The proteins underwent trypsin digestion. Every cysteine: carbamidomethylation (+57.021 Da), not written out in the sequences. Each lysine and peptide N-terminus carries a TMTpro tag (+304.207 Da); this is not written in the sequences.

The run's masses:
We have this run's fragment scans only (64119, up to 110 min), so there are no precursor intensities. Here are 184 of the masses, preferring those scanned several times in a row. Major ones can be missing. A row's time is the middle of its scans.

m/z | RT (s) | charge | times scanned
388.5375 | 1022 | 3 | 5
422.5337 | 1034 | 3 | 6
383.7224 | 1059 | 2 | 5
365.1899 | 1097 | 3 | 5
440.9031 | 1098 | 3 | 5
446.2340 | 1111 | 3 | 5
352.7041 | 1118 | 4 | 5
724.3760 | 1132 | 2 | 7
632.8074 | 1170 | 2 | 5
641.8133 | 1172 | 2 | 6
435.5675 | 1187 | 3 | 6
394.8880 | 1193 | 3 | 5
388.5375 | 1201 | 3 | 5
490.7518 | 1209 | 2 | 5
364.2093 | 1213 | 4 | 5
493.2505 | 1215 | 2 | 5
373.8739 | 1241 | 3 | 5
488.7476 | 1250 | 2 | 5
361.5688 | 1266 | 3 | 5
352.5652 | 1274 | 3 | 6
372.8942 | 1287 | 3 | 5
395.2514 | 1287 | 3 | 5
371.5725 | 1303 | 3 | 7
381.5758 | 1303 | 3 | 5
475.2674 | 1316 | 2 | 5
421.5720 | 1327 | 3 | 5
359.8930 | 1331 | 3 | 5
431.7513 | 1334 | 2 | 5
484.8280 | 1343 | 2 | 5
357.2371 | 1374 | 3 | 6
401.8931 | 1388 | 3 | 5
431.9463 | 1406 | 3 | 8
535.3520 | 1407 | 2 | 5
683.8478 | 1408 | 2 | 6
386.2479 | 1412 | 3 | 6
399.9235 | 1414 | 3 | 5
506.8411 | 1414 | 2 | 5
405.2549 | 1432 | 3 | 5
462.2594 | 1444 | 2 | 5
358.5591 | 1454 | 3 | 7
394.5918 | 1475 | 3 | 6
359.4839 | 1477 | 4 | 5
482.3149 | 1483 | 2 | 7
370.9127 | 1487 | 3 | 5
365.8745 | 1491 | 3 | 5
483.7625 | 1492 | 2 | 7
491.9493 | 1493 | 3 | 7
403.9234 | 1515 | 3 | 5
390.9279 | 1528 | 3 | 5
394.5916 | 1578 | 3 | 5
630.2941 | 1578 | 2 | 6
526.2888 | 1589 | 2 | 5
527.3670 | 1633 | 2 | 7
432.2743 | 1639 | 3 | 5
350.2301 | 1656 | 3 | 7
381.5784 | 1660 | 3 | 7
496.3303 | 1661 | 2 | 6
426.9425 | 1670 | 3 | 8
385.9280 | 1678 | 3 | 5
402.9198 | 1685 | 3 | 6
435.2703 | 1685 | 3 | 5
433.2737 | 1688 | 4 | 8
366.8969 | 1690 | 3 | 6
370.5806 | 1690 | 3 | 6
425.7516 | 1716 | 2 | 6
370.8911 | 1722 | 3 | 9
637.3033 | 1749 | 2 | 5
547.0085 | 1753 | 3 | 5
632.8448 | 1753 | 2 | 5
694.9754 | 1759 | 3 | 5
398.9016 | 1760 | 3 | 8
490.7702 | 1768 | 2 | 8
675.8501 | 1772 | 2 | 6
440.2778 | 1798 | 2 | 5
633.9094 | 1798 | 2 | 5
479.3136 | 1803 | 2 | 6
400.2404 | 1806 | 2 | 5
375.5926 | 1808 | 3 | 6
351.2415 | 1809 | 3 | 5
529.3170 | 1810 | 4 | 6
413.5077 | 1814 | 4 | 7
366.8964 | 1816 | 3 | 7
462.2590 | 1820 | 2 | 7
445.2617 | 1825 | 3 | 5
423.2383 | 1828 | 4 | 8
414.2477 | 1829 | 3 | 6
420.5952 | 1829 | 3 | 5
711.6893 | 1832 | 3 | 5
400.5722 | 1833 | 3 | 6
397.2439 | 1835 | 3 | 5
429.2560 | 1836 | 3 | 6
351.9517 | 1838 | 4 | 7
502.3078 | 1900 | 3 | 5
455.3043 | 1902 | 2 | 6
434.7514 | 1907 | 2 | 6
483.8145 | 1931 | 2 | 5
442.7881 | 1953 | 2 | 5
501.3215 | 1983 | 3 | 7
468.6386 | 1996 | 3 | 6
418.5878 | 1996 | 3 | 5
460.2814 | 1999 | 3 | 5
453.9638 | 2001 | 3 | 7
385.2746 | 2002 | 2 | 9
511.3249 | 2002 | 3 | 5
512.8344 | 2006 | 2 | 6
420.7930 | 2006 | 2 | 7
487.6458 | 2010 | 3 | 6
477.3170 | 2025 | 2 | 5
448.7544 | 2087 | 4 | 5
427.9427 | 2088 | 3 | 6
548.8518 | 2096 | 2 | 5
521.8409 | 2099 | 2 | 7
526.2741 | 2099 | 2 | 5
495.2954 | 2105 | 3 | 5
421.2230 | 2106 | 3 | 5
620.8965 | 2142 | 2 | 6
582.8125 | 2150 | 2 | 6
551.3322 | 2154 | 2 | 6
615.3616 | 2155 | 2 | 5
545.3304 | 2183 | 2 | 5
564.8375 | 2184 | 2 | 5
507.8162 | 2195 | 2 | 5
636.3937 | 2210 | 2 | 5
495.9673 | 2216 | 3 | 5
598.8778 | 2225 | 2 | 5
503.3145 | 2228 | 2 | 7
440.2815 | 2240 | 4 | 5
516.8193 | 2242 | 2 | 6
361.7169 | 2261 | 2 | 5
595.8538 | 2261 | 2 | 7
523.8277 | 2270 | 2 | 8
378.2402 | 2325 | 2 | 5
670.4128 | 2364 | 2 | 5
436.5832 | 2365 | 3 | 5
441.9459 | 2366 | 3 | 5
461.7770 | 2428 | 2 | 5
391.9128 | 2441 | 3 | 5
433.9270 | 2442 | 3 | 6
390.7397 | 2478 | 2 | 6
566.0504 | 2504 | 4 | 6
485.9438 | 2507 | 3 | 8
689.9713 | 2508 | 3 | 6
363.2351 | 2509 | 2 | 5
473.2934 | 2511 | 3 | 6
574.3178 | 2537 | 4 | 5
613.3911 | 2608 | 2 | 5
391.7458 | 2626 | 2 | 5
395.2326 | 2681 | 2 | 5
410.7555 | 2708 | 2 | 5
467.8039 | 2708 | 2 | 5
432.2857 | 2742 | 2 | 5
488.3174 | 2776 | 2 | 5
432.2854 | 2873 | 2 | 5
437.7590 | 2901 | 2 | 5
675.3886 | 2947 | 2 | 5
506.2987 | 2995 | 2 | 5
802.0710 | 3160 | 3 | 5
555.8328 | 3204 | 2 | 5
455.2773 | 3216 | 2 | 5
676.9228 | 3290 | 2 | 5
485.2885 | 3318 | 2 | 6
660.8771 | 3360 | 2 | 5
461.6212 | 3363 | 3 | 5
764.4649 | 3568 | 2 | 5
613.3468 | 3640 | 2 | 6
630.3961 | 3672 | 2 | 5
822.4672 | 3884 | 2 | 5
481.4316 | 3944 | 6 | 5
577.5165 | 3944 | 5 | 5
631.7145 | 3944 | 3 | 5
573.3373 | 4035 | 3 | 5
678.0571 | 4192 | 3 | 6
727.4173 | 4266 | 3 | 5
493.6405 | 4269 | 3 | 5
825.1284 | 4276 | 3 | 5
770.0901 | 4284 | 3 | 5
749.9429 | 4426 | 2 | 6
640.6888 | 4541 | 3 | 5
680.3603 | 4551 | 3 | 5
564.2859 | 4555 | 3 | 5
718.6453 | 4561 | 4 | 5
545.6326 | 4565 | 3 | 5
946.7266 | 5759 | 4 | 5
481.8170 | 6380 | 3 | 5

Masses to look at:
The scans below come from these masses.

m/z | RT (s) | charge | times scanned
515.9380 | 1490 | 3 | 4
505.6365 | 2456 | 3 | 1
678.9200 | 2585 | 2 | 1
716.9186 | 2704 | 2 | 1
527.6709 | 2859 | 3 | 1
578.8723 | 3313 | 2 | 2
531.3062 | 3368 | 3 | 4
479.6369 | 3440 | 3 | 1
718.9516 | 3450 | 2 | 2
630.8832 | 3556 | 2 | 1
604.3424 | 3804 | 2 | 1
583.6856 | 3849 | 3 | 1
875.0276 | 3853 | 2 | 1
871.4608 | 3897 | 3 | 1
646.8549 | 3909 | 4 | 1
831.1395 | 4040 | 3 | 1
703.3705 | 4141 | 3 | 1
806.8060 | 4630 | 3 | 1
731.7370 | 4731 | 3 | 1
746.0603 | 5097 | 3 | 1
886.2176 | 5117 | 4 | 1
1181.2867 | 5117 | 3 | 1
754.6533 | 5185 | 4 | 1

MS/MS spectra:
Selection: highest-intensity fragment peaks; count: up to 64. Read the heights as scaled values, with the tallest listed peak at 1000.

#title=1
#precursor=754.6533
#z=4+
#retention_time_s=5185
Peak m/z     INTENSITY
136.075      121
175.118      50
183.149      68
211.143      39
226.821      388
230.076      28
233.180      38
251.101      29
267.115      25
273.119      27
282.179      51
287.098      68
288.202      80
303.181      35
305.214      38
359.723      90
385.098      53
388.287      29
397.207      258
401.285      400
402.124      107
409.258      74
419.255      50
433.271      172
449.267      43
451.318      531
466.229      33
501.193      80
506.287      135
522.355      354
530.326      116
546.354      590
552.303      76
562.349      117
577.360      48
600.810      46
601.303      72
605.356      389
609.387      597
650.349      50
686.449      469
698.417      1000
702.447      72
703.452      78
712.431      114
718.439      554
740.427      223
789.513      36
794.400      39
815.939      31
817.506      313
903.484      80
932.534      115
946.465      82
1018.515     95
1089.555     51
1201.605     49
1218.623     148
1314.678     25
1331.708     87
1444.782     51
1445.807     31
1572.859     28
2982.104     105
Interpretation: NSVLVDNGDLIQGSPLADYMSAK
Posterior probability: 0.99
Could also be: none close
Fragment matches: 136.075: immonium Y | 183.149: internal-PL-28 | 211.143: internal-PL | 230.076: internal-DN | 273.119: internal-QGS | 282.179: internal-PLA | 287.098: internal-DNG | 305.214: cleaved tag | 397.207: internal-PLAD | 402.124: internal-DNGD | 419.255: b1 | 451.318: y1 | 506.287: b2 | 522.355: y2 | 577.360: a3 | 605.356: b3 | 609.387: y3 | 650.349: y9^2 | 718.439: b4 | 740.427: y4 | 789.513: a5 | 817.506: b5 | 903.484: y5 | 932.534: b6 | 1018.515: y6 | 1089.555: y7 | 1201.605: b9-17 | 1218.623: b9 | 1314.678: b10-17 | 1331.708: b10 | 1444.782: b11 | 1572.859: b12

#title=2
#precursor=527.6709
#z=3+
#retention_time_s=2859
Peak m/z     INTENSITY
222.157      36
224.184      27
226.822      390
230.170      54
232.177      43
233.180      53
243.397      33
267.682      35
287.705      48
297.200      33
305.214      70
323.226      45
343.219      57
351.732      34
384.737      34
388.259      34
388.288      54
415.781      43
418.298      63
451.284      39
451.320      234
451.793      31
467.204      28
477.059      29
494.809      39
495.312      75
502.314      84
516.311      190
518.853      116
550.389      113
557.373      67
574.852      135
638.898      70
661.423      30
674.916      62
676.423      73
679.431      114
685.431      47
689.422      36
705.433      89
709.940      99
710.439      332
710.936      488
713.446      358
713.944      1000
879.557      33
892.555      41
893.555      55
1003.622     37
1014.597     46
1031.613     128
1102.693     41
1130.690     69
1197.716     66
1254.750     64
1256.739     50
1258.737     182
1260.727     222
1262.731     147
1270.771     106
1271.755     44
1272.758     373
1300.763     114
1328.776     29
Interpretation: IRQTVEVK
Posterior probability: 0.99
Could also be: none close
Fragment matches: 287.705: b2^2 | 305.214: cleaved tag | 343.219: b3-17^2 | 351.732: b3^2 | 418.298: b1 | 451.320: y1 | 451.793: b5^2 | 516.311: b6^2 | 550.389: y2 | 557.373: b2-17 | 661.423: y3-18 | 679.431: y3 | 685.431: b3-17 | 879.557: y5 | 1003.622: a6 | 1014.597: b6-17 | 1031.613: b6 | 1102.693: a7 | 1130.690: b7

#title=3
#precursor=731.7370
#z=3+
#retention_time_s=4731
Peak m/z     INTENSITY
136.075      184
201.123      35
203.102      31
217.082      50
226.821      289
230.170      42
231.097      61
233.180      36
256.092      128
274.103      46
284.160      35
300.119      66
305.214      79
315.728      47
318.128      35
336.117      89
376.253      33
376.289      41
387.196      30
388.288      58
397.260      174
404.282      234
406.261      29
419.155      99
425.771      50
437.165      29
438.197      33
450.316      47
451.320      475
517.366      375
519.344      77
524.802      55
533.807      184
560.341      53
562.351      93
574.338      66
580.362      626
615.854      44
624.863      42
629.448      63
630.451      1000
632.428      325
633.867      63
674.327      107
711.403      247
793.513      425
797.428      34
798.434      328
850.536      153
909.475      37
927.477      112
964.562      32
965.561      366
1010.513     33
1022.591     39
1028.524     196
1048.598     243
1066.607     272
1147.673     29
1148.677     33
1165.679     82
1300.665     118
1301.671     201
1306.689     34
Interpretation: VILYGDTVTESMEK
Posterior probability: 0.99
Could also be: none close
Fragment matches: 136.075: immonium Y | 201.123: internal-TV | 203.102: internal-TE-28 | 217.082: internal-DT | 231.097: internal-TE | 256.092: internal-GDT-18 | 274.103: internal-GDT | 300.119: internal-TES-18 | 305.214: cleaved tag | 318.128: internal-TES | 336.117: internal-YGD | 376.289: a1 | 404.282: b1 | 437.165: internal-YGDT | 451.320: y1 | 517.366: b2 | 562.351: y2-18 | 580.362: y2 | 630.451: b3 | 711.403: y3 | 793.513: b4 | 798.434: y4 | 850.536: b5 | 927.477: y5 | 965.561: b6 | 1010.513: y6-18 | 1028.524: y6 | 1048.598: b7-18 | 1066.607: b7 | 1147.673: b8-18 | 1148.677: b8-18 isotope | 1165.679: b8

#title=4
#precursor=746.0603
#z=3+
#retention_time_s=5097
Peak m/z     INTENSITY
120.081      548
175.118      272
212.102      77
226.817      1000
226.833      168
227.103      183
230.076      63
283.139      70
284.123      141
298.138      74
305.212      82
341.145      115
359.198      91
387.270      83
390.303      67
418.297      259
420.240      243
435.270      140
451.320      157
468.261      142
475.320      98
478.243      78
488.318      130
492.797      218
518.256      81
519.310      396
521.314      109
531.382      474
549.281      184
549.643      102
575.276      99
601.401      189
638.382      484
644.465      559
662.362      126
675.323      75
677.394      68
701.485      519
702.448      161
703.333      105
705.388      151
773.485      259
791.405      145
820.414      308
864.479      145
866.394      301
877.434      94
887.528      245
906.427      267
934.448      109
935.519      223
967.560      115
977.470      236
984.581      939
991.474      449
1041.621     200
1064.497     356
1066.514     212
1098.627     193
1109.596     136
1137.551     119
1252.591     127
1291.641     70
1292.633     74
Interpretation: DVWDGGGFNPNATLTVLR
Posterior probability: 0.99
Could also be: none close
Fragment matches: 120.081: immonium F | 175.118: y1 | 230.076: internal-DGG | 283.139: internal-PNA | 305.212: cleaved tag | 387.270: y3 | 420.240: b1 | 488.318: y4 | 492.797: y9^2 | 519.310: b2 | 601.401: y5 | 677.394: a3 | 702.448: y6 | 705.388: b3 | 773.485: y7 | 820.414: b4 | 877.434: b5 | 887.528: y8 | 934.448: b6 | 967.560: y9-17 | 984.581: y9 | 991.474: b7 | 1098.627: y10 | 1252.591: b9

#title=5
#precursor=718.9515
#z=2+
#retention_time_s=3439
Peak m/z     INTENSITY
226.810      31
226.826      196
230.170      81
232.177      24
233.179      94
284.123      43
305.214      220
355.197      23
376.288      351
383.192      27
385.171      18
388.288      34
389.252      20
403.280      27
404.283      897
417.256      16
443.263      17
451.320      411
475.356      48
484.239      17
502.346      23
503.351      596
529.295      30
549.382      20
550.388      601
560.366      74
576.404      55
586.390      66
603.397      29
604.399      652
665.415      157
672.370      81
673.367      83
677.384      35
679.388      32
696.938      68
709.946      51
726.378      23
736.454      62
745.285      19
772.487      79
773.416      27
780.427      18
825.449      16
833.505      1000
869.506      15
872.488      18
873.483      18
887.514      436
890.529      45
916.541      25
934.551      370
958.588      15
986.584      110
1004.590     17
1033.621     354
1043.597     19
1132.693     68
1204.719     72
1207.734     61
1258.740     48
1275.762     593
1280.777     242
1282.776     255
Interpretation: VVTPADVK
Posterior probability: 0.99
Could also be: none close
Fragment matches: 284.123: internal-PAD | 305.214: cleaved tag | 376.288: a1 | 383.192: internal-PADV | 385.171: internal-TPAD | 404.283: b1 | 417.256: y5^2 | 451.320: y1 | 475.356: a2 | 503.351: b2 | 550.388: y2 | 576.404: a3 | 586.390: b3-18 | 604.399: b3 | 665.415: y3 | 709.946: precursor-18^2 | 736.454: y4 | 772.487: b5 | 833.505: y5 | 869.506: b6-18 | 887.514: b6 | 916.541: y6-18 | 934.551: y6 | 958.588: a7 | 986.584: b7 | 1033.621: y7

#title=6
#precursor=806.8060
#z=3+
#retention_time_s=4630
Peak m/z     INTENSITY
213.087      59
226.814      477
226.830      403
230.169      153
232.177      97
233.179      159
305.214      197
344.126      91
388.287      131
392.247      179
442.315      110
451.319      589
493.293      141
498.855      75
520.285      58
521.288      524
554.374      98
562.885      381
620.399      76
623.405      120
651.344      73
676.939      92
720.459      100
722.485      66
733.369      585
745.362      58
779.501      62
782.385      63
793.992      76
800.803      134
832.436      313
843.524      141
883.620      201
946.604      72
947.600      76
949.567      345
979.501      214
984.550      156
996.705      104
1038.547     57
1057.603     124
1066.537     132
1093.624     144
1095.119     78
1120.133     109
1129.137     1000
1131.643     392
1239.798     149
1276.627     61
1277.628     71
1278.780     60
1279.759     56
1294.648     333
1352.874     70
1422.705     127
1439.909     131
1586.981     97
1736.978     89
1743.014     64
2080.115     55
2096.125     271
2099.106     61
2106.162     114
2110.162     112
Interpretation: SEPDVFSLDQLKK
Posterior probability: 0.99
Could also be: none close
Fragment matches: 213.087: internal-PD | 305.214: cleaved tag | 392.247: b1 | 442.315: y2^2 | 451.319: y1 | 493.293: a2 | 498.855: y3^2 | 521.288: b2 | 554.374: y4-17^2 | 562.885: y4^2 | 620.399: y5^2 | 676.939: y6^2 | 720.459: y7^2 | 733.369: b4 | 793.992: y8^2 | 800.803: precursor-18^3 | 832.436: b5 | 843.524: y9^2 | 883.620: y2 | 949.567: y11^2 | 979.501: b6 | 984.550: b12^2 | 996.705: y3 | 1038.547: a7 | 1066.537: b7 | 1239.798: y5 | 1276.627: b9-18 | 1277.628: b9-18 isotope | 1294.648: b9 | 1352.874: y6 | 1422.705: b10 | 1439.909: y7 | 1586.981: y8

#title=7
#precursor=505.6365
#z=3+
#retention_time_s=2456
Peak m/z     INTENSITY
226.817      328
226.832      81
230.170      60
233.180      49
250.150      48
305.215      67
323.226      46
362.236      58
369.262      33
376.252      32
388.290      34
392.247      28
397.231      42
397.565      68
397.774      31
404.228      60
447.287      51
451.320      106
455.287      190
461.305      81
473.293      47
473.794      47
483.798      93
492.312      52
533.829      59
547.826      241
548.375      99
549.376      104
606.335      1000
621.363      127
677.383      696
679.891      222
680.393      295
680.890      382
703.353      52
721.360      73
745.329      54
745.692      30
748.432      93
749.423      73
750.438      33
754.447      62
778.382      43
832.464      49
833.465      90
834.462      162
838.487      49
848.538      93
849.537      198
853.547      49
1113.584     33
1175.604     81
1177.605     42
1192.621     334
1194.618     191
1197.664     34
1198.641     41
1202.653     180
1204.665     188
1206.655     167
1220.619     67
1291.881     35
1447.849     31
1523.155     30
Interpretation: KGN[Deamidated]GQFVR
Posterior probability: 0.99
Could also be: none close
Fragment matches: 305.215: cleaved tag | 369.262: b1^2 | 397.774: b2^2 | 404.228: y3-17 | 455.287: b3^2 | 483.798: b4^2 | 547.826: b5^2 | 606.335: y5 | 621.363: b6^2 | 721.360: y6 | 778.382: y7

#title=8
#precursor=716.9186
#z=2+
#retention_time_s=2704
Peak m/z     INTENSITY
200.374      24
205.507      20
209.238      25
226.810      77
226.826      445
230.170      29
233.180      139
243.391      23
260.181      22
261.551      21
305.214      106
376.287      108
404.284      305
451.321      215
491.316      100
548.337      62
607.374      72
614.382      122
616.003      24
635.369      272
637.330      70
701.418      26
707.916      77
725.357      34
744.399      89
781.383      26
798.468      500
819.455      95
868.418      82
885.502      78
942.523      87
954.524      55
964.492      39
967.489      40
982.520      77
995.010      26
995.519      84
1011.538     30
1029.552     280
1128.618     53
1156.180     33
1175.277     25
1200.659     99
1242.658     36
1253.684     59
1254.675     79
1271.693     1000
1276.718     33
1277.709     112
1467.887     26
Interpretation: VSGSPSYK
Posterior probability: 0.99
Could also be: none close
Fragment matches: 305.214: cleaved tag | 376.287: a1 | 404.284: b1 | 451.321: y1 | 491.316: b2 | 548.337: b3 | 607.374: a4 | 614.382: y2 | 635.369: b4 | 701.418: y3 | 707.916: precursor-18^2 | 798.468: y4 | 819.455: b6 | 885.502: y5 | 942.523: y6 | 954.524: a7 | 982.520: b7 | 1011.538: y7-18 | 1029.552: y7

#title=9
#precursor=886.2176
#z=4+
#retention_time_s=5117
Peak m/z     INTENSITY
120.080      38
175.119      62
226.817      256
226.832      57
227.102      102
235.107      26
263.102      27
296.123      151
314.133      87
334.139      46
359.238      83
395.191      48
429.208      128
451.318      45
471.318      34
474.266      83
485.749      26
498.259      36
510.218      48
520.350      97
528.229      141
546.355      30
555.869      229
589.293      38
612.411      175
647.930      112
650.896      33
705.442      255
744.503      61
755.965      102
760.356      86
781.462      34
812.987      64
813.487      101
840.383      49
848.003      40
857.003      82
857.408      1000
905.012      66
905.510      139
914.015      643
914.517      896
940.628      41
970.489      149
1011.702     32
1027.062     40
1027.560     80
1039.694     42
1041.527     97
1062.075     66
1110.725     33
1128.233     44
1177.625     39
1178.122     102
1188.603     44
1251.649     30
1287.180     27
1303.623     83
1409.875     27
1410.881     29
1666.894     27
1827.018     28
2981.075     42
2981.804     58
Interpretation: RLGIPVVAIADTNSDPESVDFAIPGNDDAIR
Posterior probability: 0.99
Could also be: none close
Fragment matches: 120.080: immonium F | 175.119: y1 | 227.102: internal-PE | 235.107: internal-DF-28 | 263.102: internal-DF | 296.123: internal-PES-18 | 314.133: internal-PES | 334.139: internal-DFA | 359.238: y3 | 429.208: y8^2 | 474.266: y4 | 485.749: y9^2 | 520.350: b7^2 | 528.229: internal-PESVD | 555.869: b8^2 | 589.293: y5 | 612.411: b9^2 | 647.930: b10^2 | 705.442: b11^2 | 744.503: b4 | 755.965: b12^2 | 760.356: y7 | 812.987: b13^2 | 813.487: b13^2 isotope | 840.383: y8-17 | 857.408: y8 | 905.012: b15-18^2 | 905.510: b15-17^2 | 914.015: b15^2 | 914.517: b15^2 isotope | 940.628: b6 | 970.489: y9 | 1011.702: a7 | 1027.062: b17^2 | 1027.560: b17^2 isotope | 1039.694: b7 | 1041.527: y10 | 1062.075: b18-17^2 | 1110.725: b8 | 1177.625: b20^2 | 1178.122: b20^2 isotope | 1188.603: y11 | 1303.623: y12 | 1409.875: b11 | 1410.881: b11 isotope | 1827.018: b15

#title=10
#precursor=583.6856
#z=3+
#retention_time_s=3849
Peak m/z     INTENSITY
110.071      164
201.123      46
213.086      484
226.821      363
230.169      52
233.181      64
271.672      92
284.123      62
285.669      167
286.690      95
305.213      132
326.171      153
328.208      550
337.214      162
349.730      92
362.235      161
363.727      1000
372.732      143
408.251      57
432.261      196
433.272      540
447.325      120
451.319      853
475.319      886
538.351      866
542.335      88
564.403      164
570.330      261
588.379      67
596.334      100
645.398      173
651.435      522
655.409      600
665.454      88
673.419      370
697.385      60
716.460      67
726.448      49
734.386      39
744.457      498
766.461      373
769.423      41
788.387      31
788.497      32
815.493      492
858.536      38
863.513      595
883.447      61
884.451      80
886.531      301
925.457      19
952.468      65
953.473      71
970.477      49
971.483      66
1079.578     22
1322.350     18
Interpretation: GLPTAAAPDLSK
Posterior probability: 0.99
Could also be: none close
Fragment matches: 201.123: internal-LS | 213.086: internal-PD | 284.123: internal-APD | 305.213: cleaved tag | 326.171: internal-PDL | 362.235: b1 | 432.261: y5^2 | 447.325: a2 | 451.319: y1 | 475.319: b2 | 538.351: y2 | 651.435: y3 | 655.409: b4-18 | 673.419: b4 | 716.460: a5 | 726.448: b5-18 | 744.457: b5 | 766.461: y4 | 815.493: b6 | 858.536: a7 | 863.513: y5 | 886.531: b7
Probably co-isolated: QYTADSLTLK [z=3] - 564.403: y2 | 596.334: b2 | 665.454: y3 | 697.385: b3 | 883.447: b5 | 970.477: b6

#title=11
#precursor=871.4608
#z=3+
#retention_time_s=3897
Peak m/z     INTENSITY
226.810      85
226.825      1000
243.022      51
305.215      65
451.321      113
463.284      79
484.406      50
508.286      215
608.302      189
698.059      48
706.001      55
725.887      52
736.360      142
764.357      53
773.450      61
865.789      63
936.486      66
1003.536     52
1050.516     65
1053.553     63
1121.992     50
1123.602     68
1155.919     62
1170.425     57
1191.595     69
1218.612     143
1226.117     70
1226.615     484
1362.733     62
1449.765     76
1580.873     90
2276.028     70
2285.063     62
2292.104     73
Interpretation: MGDQTVNISYSGKDYLGR
Posterior probability: 0.90
Could also be: none close
Fragment matches: 305.215: cleaved tag | 508.286: y4 | 608.302: b3 | 736.360: b4 | 865.789: precursor-17^3 | 936.486: b6 | 1050.516: b7 | 1362.733: y9 | 1449.765: y10

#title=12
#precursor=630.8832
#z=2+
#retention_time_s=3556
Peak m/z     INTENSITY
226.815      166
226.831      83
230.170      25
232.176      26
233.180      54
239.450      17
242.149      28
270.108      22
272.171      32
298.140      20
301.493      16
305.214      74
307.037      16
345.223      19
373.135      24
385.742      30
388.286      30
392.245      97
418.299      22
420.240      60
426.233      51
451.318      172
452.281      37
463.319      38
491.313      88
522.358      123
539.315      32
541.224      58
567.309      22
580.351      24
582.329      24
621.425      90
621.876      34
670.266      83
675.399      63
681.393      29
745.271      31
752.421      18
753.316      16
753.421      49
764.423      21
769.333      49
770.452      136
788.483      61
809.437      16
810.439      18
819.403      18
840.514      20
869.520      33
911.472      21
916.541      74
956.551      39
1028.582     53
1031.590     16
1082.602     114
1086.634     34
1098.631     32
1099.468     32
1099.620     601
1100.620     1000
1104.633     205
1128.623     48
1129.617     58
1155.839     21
Interpretation: SVPSLQIGR
Posterior probability: 0.99
Could also be: none close
Fragment matches: 305.214: cleaved tag | 345.223: y3 | 392.245: b1 | 463.319: a2 | 491.313: b2 | 621.876: precursor-18^2 | 675.399: b4 | 753.421: y7-17 | 770.452: y7 | 788.483: b5 | 869.520: y8 | 916.541: b6

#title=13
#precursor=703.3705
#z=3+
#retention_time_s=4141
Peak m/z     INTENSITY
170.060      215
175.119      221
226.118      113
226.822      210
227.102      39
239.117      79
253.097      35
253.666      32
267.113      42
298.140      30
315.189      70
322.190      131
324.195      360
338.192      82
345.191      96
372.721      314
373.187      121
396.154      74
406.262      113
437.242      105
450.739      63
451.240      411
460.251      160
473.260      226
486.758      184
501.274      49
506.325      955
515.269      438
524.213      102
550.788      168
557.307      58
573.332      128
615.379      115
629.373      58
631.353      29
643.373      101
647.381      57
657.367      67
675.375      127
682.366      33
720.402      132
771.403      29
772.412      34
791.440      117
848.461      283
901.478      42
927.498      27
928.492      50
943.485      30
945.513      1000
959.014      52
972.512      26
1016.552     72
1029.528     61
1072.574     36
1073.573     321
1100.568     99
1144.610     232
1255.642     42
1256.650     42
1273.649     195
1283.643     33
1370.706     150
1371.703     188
Interpretation: unknown

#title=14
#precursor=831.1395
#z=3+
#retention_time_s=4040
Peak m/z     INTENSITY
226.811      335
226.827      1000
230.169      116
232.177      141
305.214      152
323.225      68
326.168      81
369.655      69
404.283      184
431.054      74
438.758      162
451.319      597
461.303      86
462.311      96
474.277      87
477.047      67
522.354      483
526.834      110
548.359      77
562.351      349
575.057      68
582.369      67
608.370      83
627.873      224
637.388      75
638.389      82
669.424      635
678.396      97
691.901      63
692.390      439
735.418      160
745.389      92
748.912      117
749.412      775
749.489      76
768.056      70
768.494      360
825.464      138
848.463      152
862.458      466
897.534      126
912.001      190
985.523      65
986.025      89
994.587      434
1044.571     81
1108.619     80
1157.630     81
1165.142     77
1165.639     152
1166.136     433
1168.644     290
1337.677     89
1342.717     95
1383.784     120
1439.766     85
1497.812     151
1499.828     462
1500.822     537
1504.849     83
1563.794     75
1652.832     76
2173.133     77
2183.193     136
Interpretation: VSKEAMENPEVFAK
Posterior probability: 0.99
Could also be: none close
Fragment matches: 305.214: cleaved tag | 326.168: internal-PEV | 404.283: b1 | 451.319: y1 | 462.311: b3^2 | 522.354: y2 | 526.834: b4^2 | 562.351: b5^2 | 627.873: b6^2 | 669.424: y3 | 692.390: b7^2 | 749.412: b8^2 | 768.494: y4 | 825.464: precursor-17^3 | 862.458: b10^2 | 897.534: y5 | 912.001: b11^2 | 985.523: b12^2 | 986.025: b12^2 isotope | 994.587: y6 | 1044.571: y13^2 | 1108.619: y7 | 1383.784: b7 | 1439.766: y10 | 1497.812: b8

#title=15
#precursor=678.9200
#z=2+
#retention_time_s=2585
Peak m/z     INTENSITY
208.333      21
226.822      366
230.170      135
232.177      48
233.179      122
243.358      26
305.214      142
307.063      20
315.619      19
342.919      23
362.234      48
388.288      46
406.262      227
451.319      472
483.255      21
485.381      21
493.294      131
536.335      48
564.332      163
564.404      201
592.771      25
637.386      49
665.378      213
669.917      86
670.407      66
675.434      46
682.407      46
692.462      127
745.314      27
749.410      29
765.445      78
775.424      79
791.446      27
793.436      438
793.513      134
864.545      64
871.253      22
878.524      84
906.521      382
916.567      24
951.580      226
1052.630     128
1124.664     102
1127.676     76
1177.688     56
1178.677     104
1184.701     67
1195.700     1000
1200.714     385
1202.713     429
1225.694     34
Interpretation: TTASGAIK
Posterior probability: 0.40
Could also be: none close
Fragment matches: 305.214: cleaved tag | 406.262: b1 | 451.319: y1 | 564.404: y2 | 637.386: a4 | 665.378: b4 | 669.917: precursor-18^2 | 670.407: precursor-17^2 | 675.434: y4-17 | 692.462: y4 | 765.445: a6 | 775.424: b6-18 | 793.436: b6 | 878.524: a7 | 906.521: b7 | 951.580: y7

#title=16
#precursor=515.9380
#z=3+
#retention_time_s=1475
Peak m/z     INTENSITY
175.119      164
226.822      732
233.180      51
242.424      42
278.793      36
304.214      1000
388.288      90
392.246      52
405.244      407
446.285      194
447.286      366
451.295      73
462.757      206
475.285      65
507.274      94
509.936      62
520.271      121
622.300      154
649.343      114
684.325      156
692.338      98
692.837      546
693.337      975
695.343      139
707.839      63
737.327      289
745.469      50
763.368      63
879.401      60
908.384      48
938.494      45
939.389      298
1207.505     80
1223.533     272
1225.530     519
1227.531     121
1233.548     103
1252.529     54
Interpretation: SDDDSDKR
Posterior probability: 0.99
Could also be: none close
Fragment matches: 175.119: y1 | 304.214: y2^2 | 392.246: b1 | 405.244: y4^2 | 462.757: y5^2 | 507.274: b2 | 509.936: precursor-18^3 | 520.271: y6^2 | 622.300: b3 | 737.327: b4 | 939.389: b6

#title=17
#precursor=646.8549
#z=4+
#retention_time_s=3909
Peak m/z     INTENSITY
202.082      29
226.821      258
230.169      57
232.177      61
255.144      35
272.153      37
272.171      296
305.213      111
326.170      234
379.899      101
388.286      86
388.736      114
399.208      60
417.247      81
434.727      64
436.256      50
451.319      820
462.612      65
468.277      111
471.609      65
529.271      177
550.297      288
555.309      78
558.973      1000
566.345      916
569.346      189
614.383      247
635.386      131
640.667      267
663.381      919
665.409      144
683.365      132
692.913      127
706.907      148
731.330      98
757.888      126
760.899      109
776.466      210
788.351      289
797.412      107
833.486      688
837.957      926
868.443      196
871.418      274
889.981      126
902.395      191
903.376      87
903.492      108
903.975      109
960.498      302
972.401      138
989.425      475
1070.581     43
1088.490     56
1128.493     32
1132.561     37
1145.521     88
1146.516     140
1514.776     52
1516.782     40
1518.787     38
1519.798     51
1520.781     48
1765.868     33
Interpretation: KREDGAFFDMNVDK
Posterior probability: 0.99
Could also be: none close
Fragment matches: 305.213: cleaved tag | 379.899: b4^3 | 451.319: y1 | 471.609: b7^3 | 558.973: b9^3 | 566.345: y2 | 569.346: b4^2 | 640.667: b11^3 | 665.409: y3 | 706.907: b7^2 | 837.957: b9^2 | 960.498: b11^2

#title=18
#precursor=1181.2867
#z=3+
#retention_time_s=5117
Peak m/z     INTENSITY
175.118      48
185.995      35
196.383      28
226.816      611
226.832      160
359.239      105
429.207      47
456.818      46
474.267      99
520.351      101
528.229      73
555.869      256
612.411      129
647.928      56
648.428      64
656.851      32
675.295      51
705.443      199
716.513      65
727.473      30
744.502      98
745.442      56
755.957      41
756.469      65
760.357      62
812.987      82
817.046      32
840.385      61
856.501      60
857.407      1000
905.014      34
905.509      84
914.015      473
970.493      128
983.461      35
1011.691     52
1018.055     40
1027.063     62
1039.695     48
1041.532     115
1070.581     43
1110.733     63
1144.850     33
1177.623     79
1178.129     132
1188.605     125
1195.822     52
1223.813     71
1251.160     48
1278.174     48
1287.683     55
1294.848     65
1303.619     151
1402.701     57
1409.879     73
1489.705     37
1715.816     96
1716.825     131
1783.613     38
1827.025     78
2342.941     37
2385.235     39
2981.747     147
Same neutral mass as scan 9, at another charge and at about the same time. Shared peaks include that scan's y4, y7, y8, y8^2, y9, y10, y11 and y12.
Interpretation: RLGIPVVAIADTNSDPESVDFAIPGNDDAIR
Posterior probability: 0.99
Could also be: none close
Fragment matches: 175.118: y1 | 359.239: y3 | 429.207: y8^2 | 474.267: y4 | 520.351: b7^2 | 528.229: internal-PESVD | 555.869: b8^2 | 612.411: b9^2 | 647.928: b10^2 | 648.428: b10^2 isotope | 675.295: internal-PESVDF | 705.443: b11^2 | 716.513: a4 | 727.473: b4-17 | 744.502: b4 | 755.957: b12^2 | 760.357: y7 | 812.987: b13^2 | 840.385: y8-17 | 856.501: b14^2 | 857.407: y8 | 905.014: b15-18^2 | 905.509: b15-17^2 | 914.015: b15^2 | 970.493: y9 | 1011.691: a7 | 1018.055: b17-18^2 | 1027.063: b17^2 | 1039.695: b7 | 1041.532: y10 | 1070.581: b18^2 | 1110.733: b8 | 1177.623: b20^2 | 1178.129: b20^2 isotope | 1188.605: y11 | 1195.822: a9 | 1223.813: b9 | 1251.160: b21^2 | 1278.174: b22-17^2 | 1294.848: b10 | 1303.619: y12 | 1402.701: y13 | 1409.879: b11 | 1715.816: y16 | 1716.825: y16 isotope | 1827.025: b15

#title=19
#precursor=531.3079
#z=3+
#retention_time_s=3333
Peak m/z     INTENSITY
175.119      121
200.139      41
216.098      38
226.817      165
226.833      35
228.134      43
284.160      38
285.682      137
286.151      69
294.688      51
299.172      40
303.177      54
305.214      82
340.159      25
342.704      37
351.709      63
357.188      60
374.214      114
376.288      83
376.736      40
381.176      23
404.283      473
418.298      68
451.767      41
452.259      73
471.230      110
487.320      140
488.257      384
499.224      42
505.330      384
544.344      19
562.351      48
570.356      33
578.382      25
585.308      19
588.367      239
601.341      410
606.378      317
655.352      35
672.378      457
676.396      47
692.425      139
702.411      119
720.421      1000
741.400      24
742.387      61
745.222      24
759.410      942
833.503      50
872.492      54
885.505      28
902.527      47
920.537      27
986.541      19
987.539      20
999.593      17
Interpretation: VTTNISALNAQR
Posterior probability: 0.50
Could also be: VTTNISAINAQR, 0.50
I/L variants: identical fragment masses.
Fragment matches under the best match: 175.119: y1 | 200.139: internal-NI-28 | 216.098: internal-TN | 228.134: internal-NI | 286.151: y2-17 | 299.172: internal-ALN | 303.177: y2 | 305.214: cleaved tag | 357.188: y3-17 | 374.214: y3 | 376.288: a1 | 404.283: b1 | 471.230: y4-17 | 487.320: b2-18 | 488.257: y4 | 505.330: b2 | 578.382: a3 | 588.367: b3-18 | 601.341: y5 | 606.378: b3 | 655.352: y6-17 | 672.378: y6 | 692.425: a4 | 702.411: b4-18 | 720.421: b4 | 741.400: y7-18 | 742.387: y7-17 | 759.410: y7 | 833.503: b5 | 872.492: y8 | 902.527: b6-18 | 920.537: b6 | 986.541: y9 | 987.539: y9 isotope

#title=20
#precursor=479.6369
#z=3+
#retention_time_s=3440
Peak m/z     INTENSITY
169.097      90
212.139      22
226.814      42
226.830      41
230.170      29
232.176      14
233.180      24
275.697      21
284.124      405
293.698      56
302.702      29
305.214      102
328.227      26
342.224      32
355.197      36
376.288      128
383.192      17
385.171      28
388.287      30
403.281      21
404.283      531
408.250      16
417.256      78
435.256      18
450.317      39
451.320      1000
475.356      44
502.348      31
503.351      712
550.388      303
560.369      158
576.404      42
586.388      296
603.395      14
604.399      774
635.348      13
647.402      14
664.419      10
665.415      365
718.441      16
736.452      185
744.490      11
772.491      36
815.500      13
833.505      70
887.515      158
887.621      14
Same neutral mass as scan 5, at another charge and at about the same time. The peaks in common include scan 5's b5, b6, y1, y2, y3, y4, y5 and y5^2.
Interpretation: VVTPADVK
Posterior probability: 0.99
Could also be: none close
Fragment matches: 169.097: internal-PA | 275.697: y2^2 | 284.124: internal-PAD | 305.214: cleaved tag | 376.288: a1 | 383.192: internal-PADV | 385.171: internal-TPAD | 404.283: b1 | 408.250: y5-18^2 | 417.256: y5^2 | 451.320: y1 | 475.356: a2 | 503.351: b2 | 550.388: y2 | 576.404: a3 | 586.388: b3-18 | 604.399: b3 | 647.402: y3-18 | 665.415: y3 | 718.441: y4-18 | 736.452: y4 | 744.490: a5 | 772.491: b5 | 815.500: y5-18 | 833.505: y5 | 887.515: b6

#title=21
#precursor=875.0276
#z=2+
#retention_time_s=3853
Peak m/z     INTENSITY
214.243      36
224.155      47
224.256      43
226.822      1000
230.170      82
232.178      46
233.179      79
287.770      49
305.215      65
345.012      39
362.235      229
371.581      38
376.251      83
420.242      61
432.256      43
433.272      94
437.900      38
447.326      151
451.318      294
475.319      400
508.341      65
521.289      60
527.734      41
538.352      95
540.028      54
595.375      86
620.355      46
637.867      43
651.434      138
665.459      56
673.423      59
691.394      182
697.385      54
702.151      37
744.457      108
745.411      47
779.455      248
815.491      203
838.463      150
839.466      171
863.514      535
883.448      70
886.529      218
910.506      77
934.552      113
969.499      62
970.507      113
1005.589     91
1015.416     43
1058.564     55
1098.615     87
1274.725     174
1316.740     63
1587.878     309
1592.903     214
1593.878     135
The same neutral mass as scan 10, in a different charge state and at about the same time. Recurring here: that scan's b4, b5, b6, b7, y1, y2, y3 and y5.
Interpretation: GLPTAAAPDLSK
Posterior probability: 0.99
Could also be: none close
Fragment matches: 305.215: cleaved tag | 362.235: b1 | 447.326: a2 | 451.318: y1 | 475.319: b2 | 538.352: y2 | 637.867: y10^2 | 651.434: y3 | 673.423: b4 | 744.457: b5 | 815.491: b6 | 863.514: y5 | 886.529: b7 | 934.552: y6 | 1005.589: y7 | 1098.615: b9 | 1274.725: y10
Probably co-isolated: DTVAFMPSSGK [z=2] - 508.341: y2 | 521.289: b2 | 595.375: y3 | 620.355: b3 | 691.394: b4 | 779.455: y5 | 838.463: b5 | 969.499: b6

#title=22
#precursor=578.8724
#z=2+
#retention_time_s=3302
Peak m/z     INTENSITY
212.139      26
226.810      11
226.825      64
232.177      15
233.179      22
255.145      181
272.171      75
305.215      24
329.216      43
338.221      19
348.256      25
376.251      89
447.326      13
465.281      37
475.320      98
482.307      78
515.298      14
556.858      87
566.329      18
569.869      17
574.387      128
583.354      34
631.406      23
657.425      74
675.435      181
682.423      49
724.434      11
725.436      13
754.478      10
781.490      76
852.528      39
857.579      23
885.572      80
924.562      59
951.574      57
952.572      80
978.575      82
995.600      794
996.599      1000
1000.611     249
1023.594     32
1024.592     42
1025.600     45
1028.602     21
Interpretation: AVVTPLPR
Posterior probability: 0.99
Could also be: none close
Fragment matches: 255.145: y2-17 | 272.171: y2 | 305.215: cleaved tag | 348.256: a1 | 376.251: b1 | 447.326: a2 | 465.281: y4-17 | 475.320: b2 | 482.307: y4 | 566.329: y5-17 | 569.869: precursor-18^2 | 574.387: b3 | 583.354: y5 | 657.425: b4-18 | 675.435: b4 | 682.423: y6 | 754.478: b5-18 | 781.490: y7 | 857.579: a6 | 885.572: b6

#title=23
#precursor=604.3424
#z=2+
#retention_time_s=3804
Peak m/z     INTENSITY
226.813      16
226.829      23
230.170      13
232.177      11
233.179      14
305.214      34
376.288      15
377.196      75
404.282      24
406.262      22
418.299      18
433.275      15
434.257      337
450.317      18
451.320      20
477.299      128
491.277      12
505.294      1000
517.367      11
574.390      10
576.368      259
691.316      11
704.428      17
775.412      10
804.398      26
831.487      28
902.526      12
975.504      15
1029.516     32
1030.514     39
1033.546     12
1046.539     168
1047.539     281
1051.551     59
Interpretation: QGLLDAMR
Posterior probability: 0.90
Could also be: none close
Fragment matches: 305.214: cleaved tag | 377.196: y3 | 433.275: b1 | 775.412: y7 | 831.487: b5 | 902.526: b6

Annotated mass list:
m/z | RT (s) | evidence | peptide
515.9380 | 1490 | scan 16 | SDDDSDKR
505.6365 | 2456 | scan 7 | KGN[Deamidated]GQFVR
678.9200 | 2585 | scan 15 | TTASGAIK (only a guess)
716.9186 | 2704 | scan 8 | VSGSPSYK
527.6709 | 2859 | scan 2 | IRQTVEVK
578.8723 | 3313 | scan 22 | AVVTPLPR
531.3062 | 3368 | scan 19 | VTTNISALNAQR (I or L uncertain)
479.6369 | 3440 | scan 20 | VVTPADVK
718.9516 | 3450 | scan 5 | VVTPADVK
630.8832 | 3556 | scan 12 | SVPSLQIGR
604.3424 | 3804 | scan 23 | QGLLDAMR
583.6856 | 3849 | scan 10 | GLPTAAAPDLSK
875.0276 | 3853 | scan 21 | GLPTAAAPDLSK
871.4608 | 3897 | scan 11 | MGDQTVNISYSGKDYLGR
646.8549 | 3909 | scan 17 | KREDGAFFDMNVDK
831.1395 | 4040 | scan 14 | VSKEAMENPEVFAK
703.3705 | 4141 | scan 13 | not assigned
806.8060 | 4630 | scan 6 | SEPDVFSLDQLKK
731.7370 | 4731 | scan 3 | VILYGDTVTESMEK
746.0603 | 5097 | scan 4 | DVWDGGGFNPNATLTVLR
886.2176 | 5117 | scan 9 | RLGIPVVAIADTNSDPESVDFAIPGNDDAIR
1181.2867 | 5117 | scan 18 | RLGIPVVAIADTNSDPESVDFAIPGNDDAIR
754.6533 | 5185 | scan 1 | NSVLVDNGDLIQGSPLADYMSAK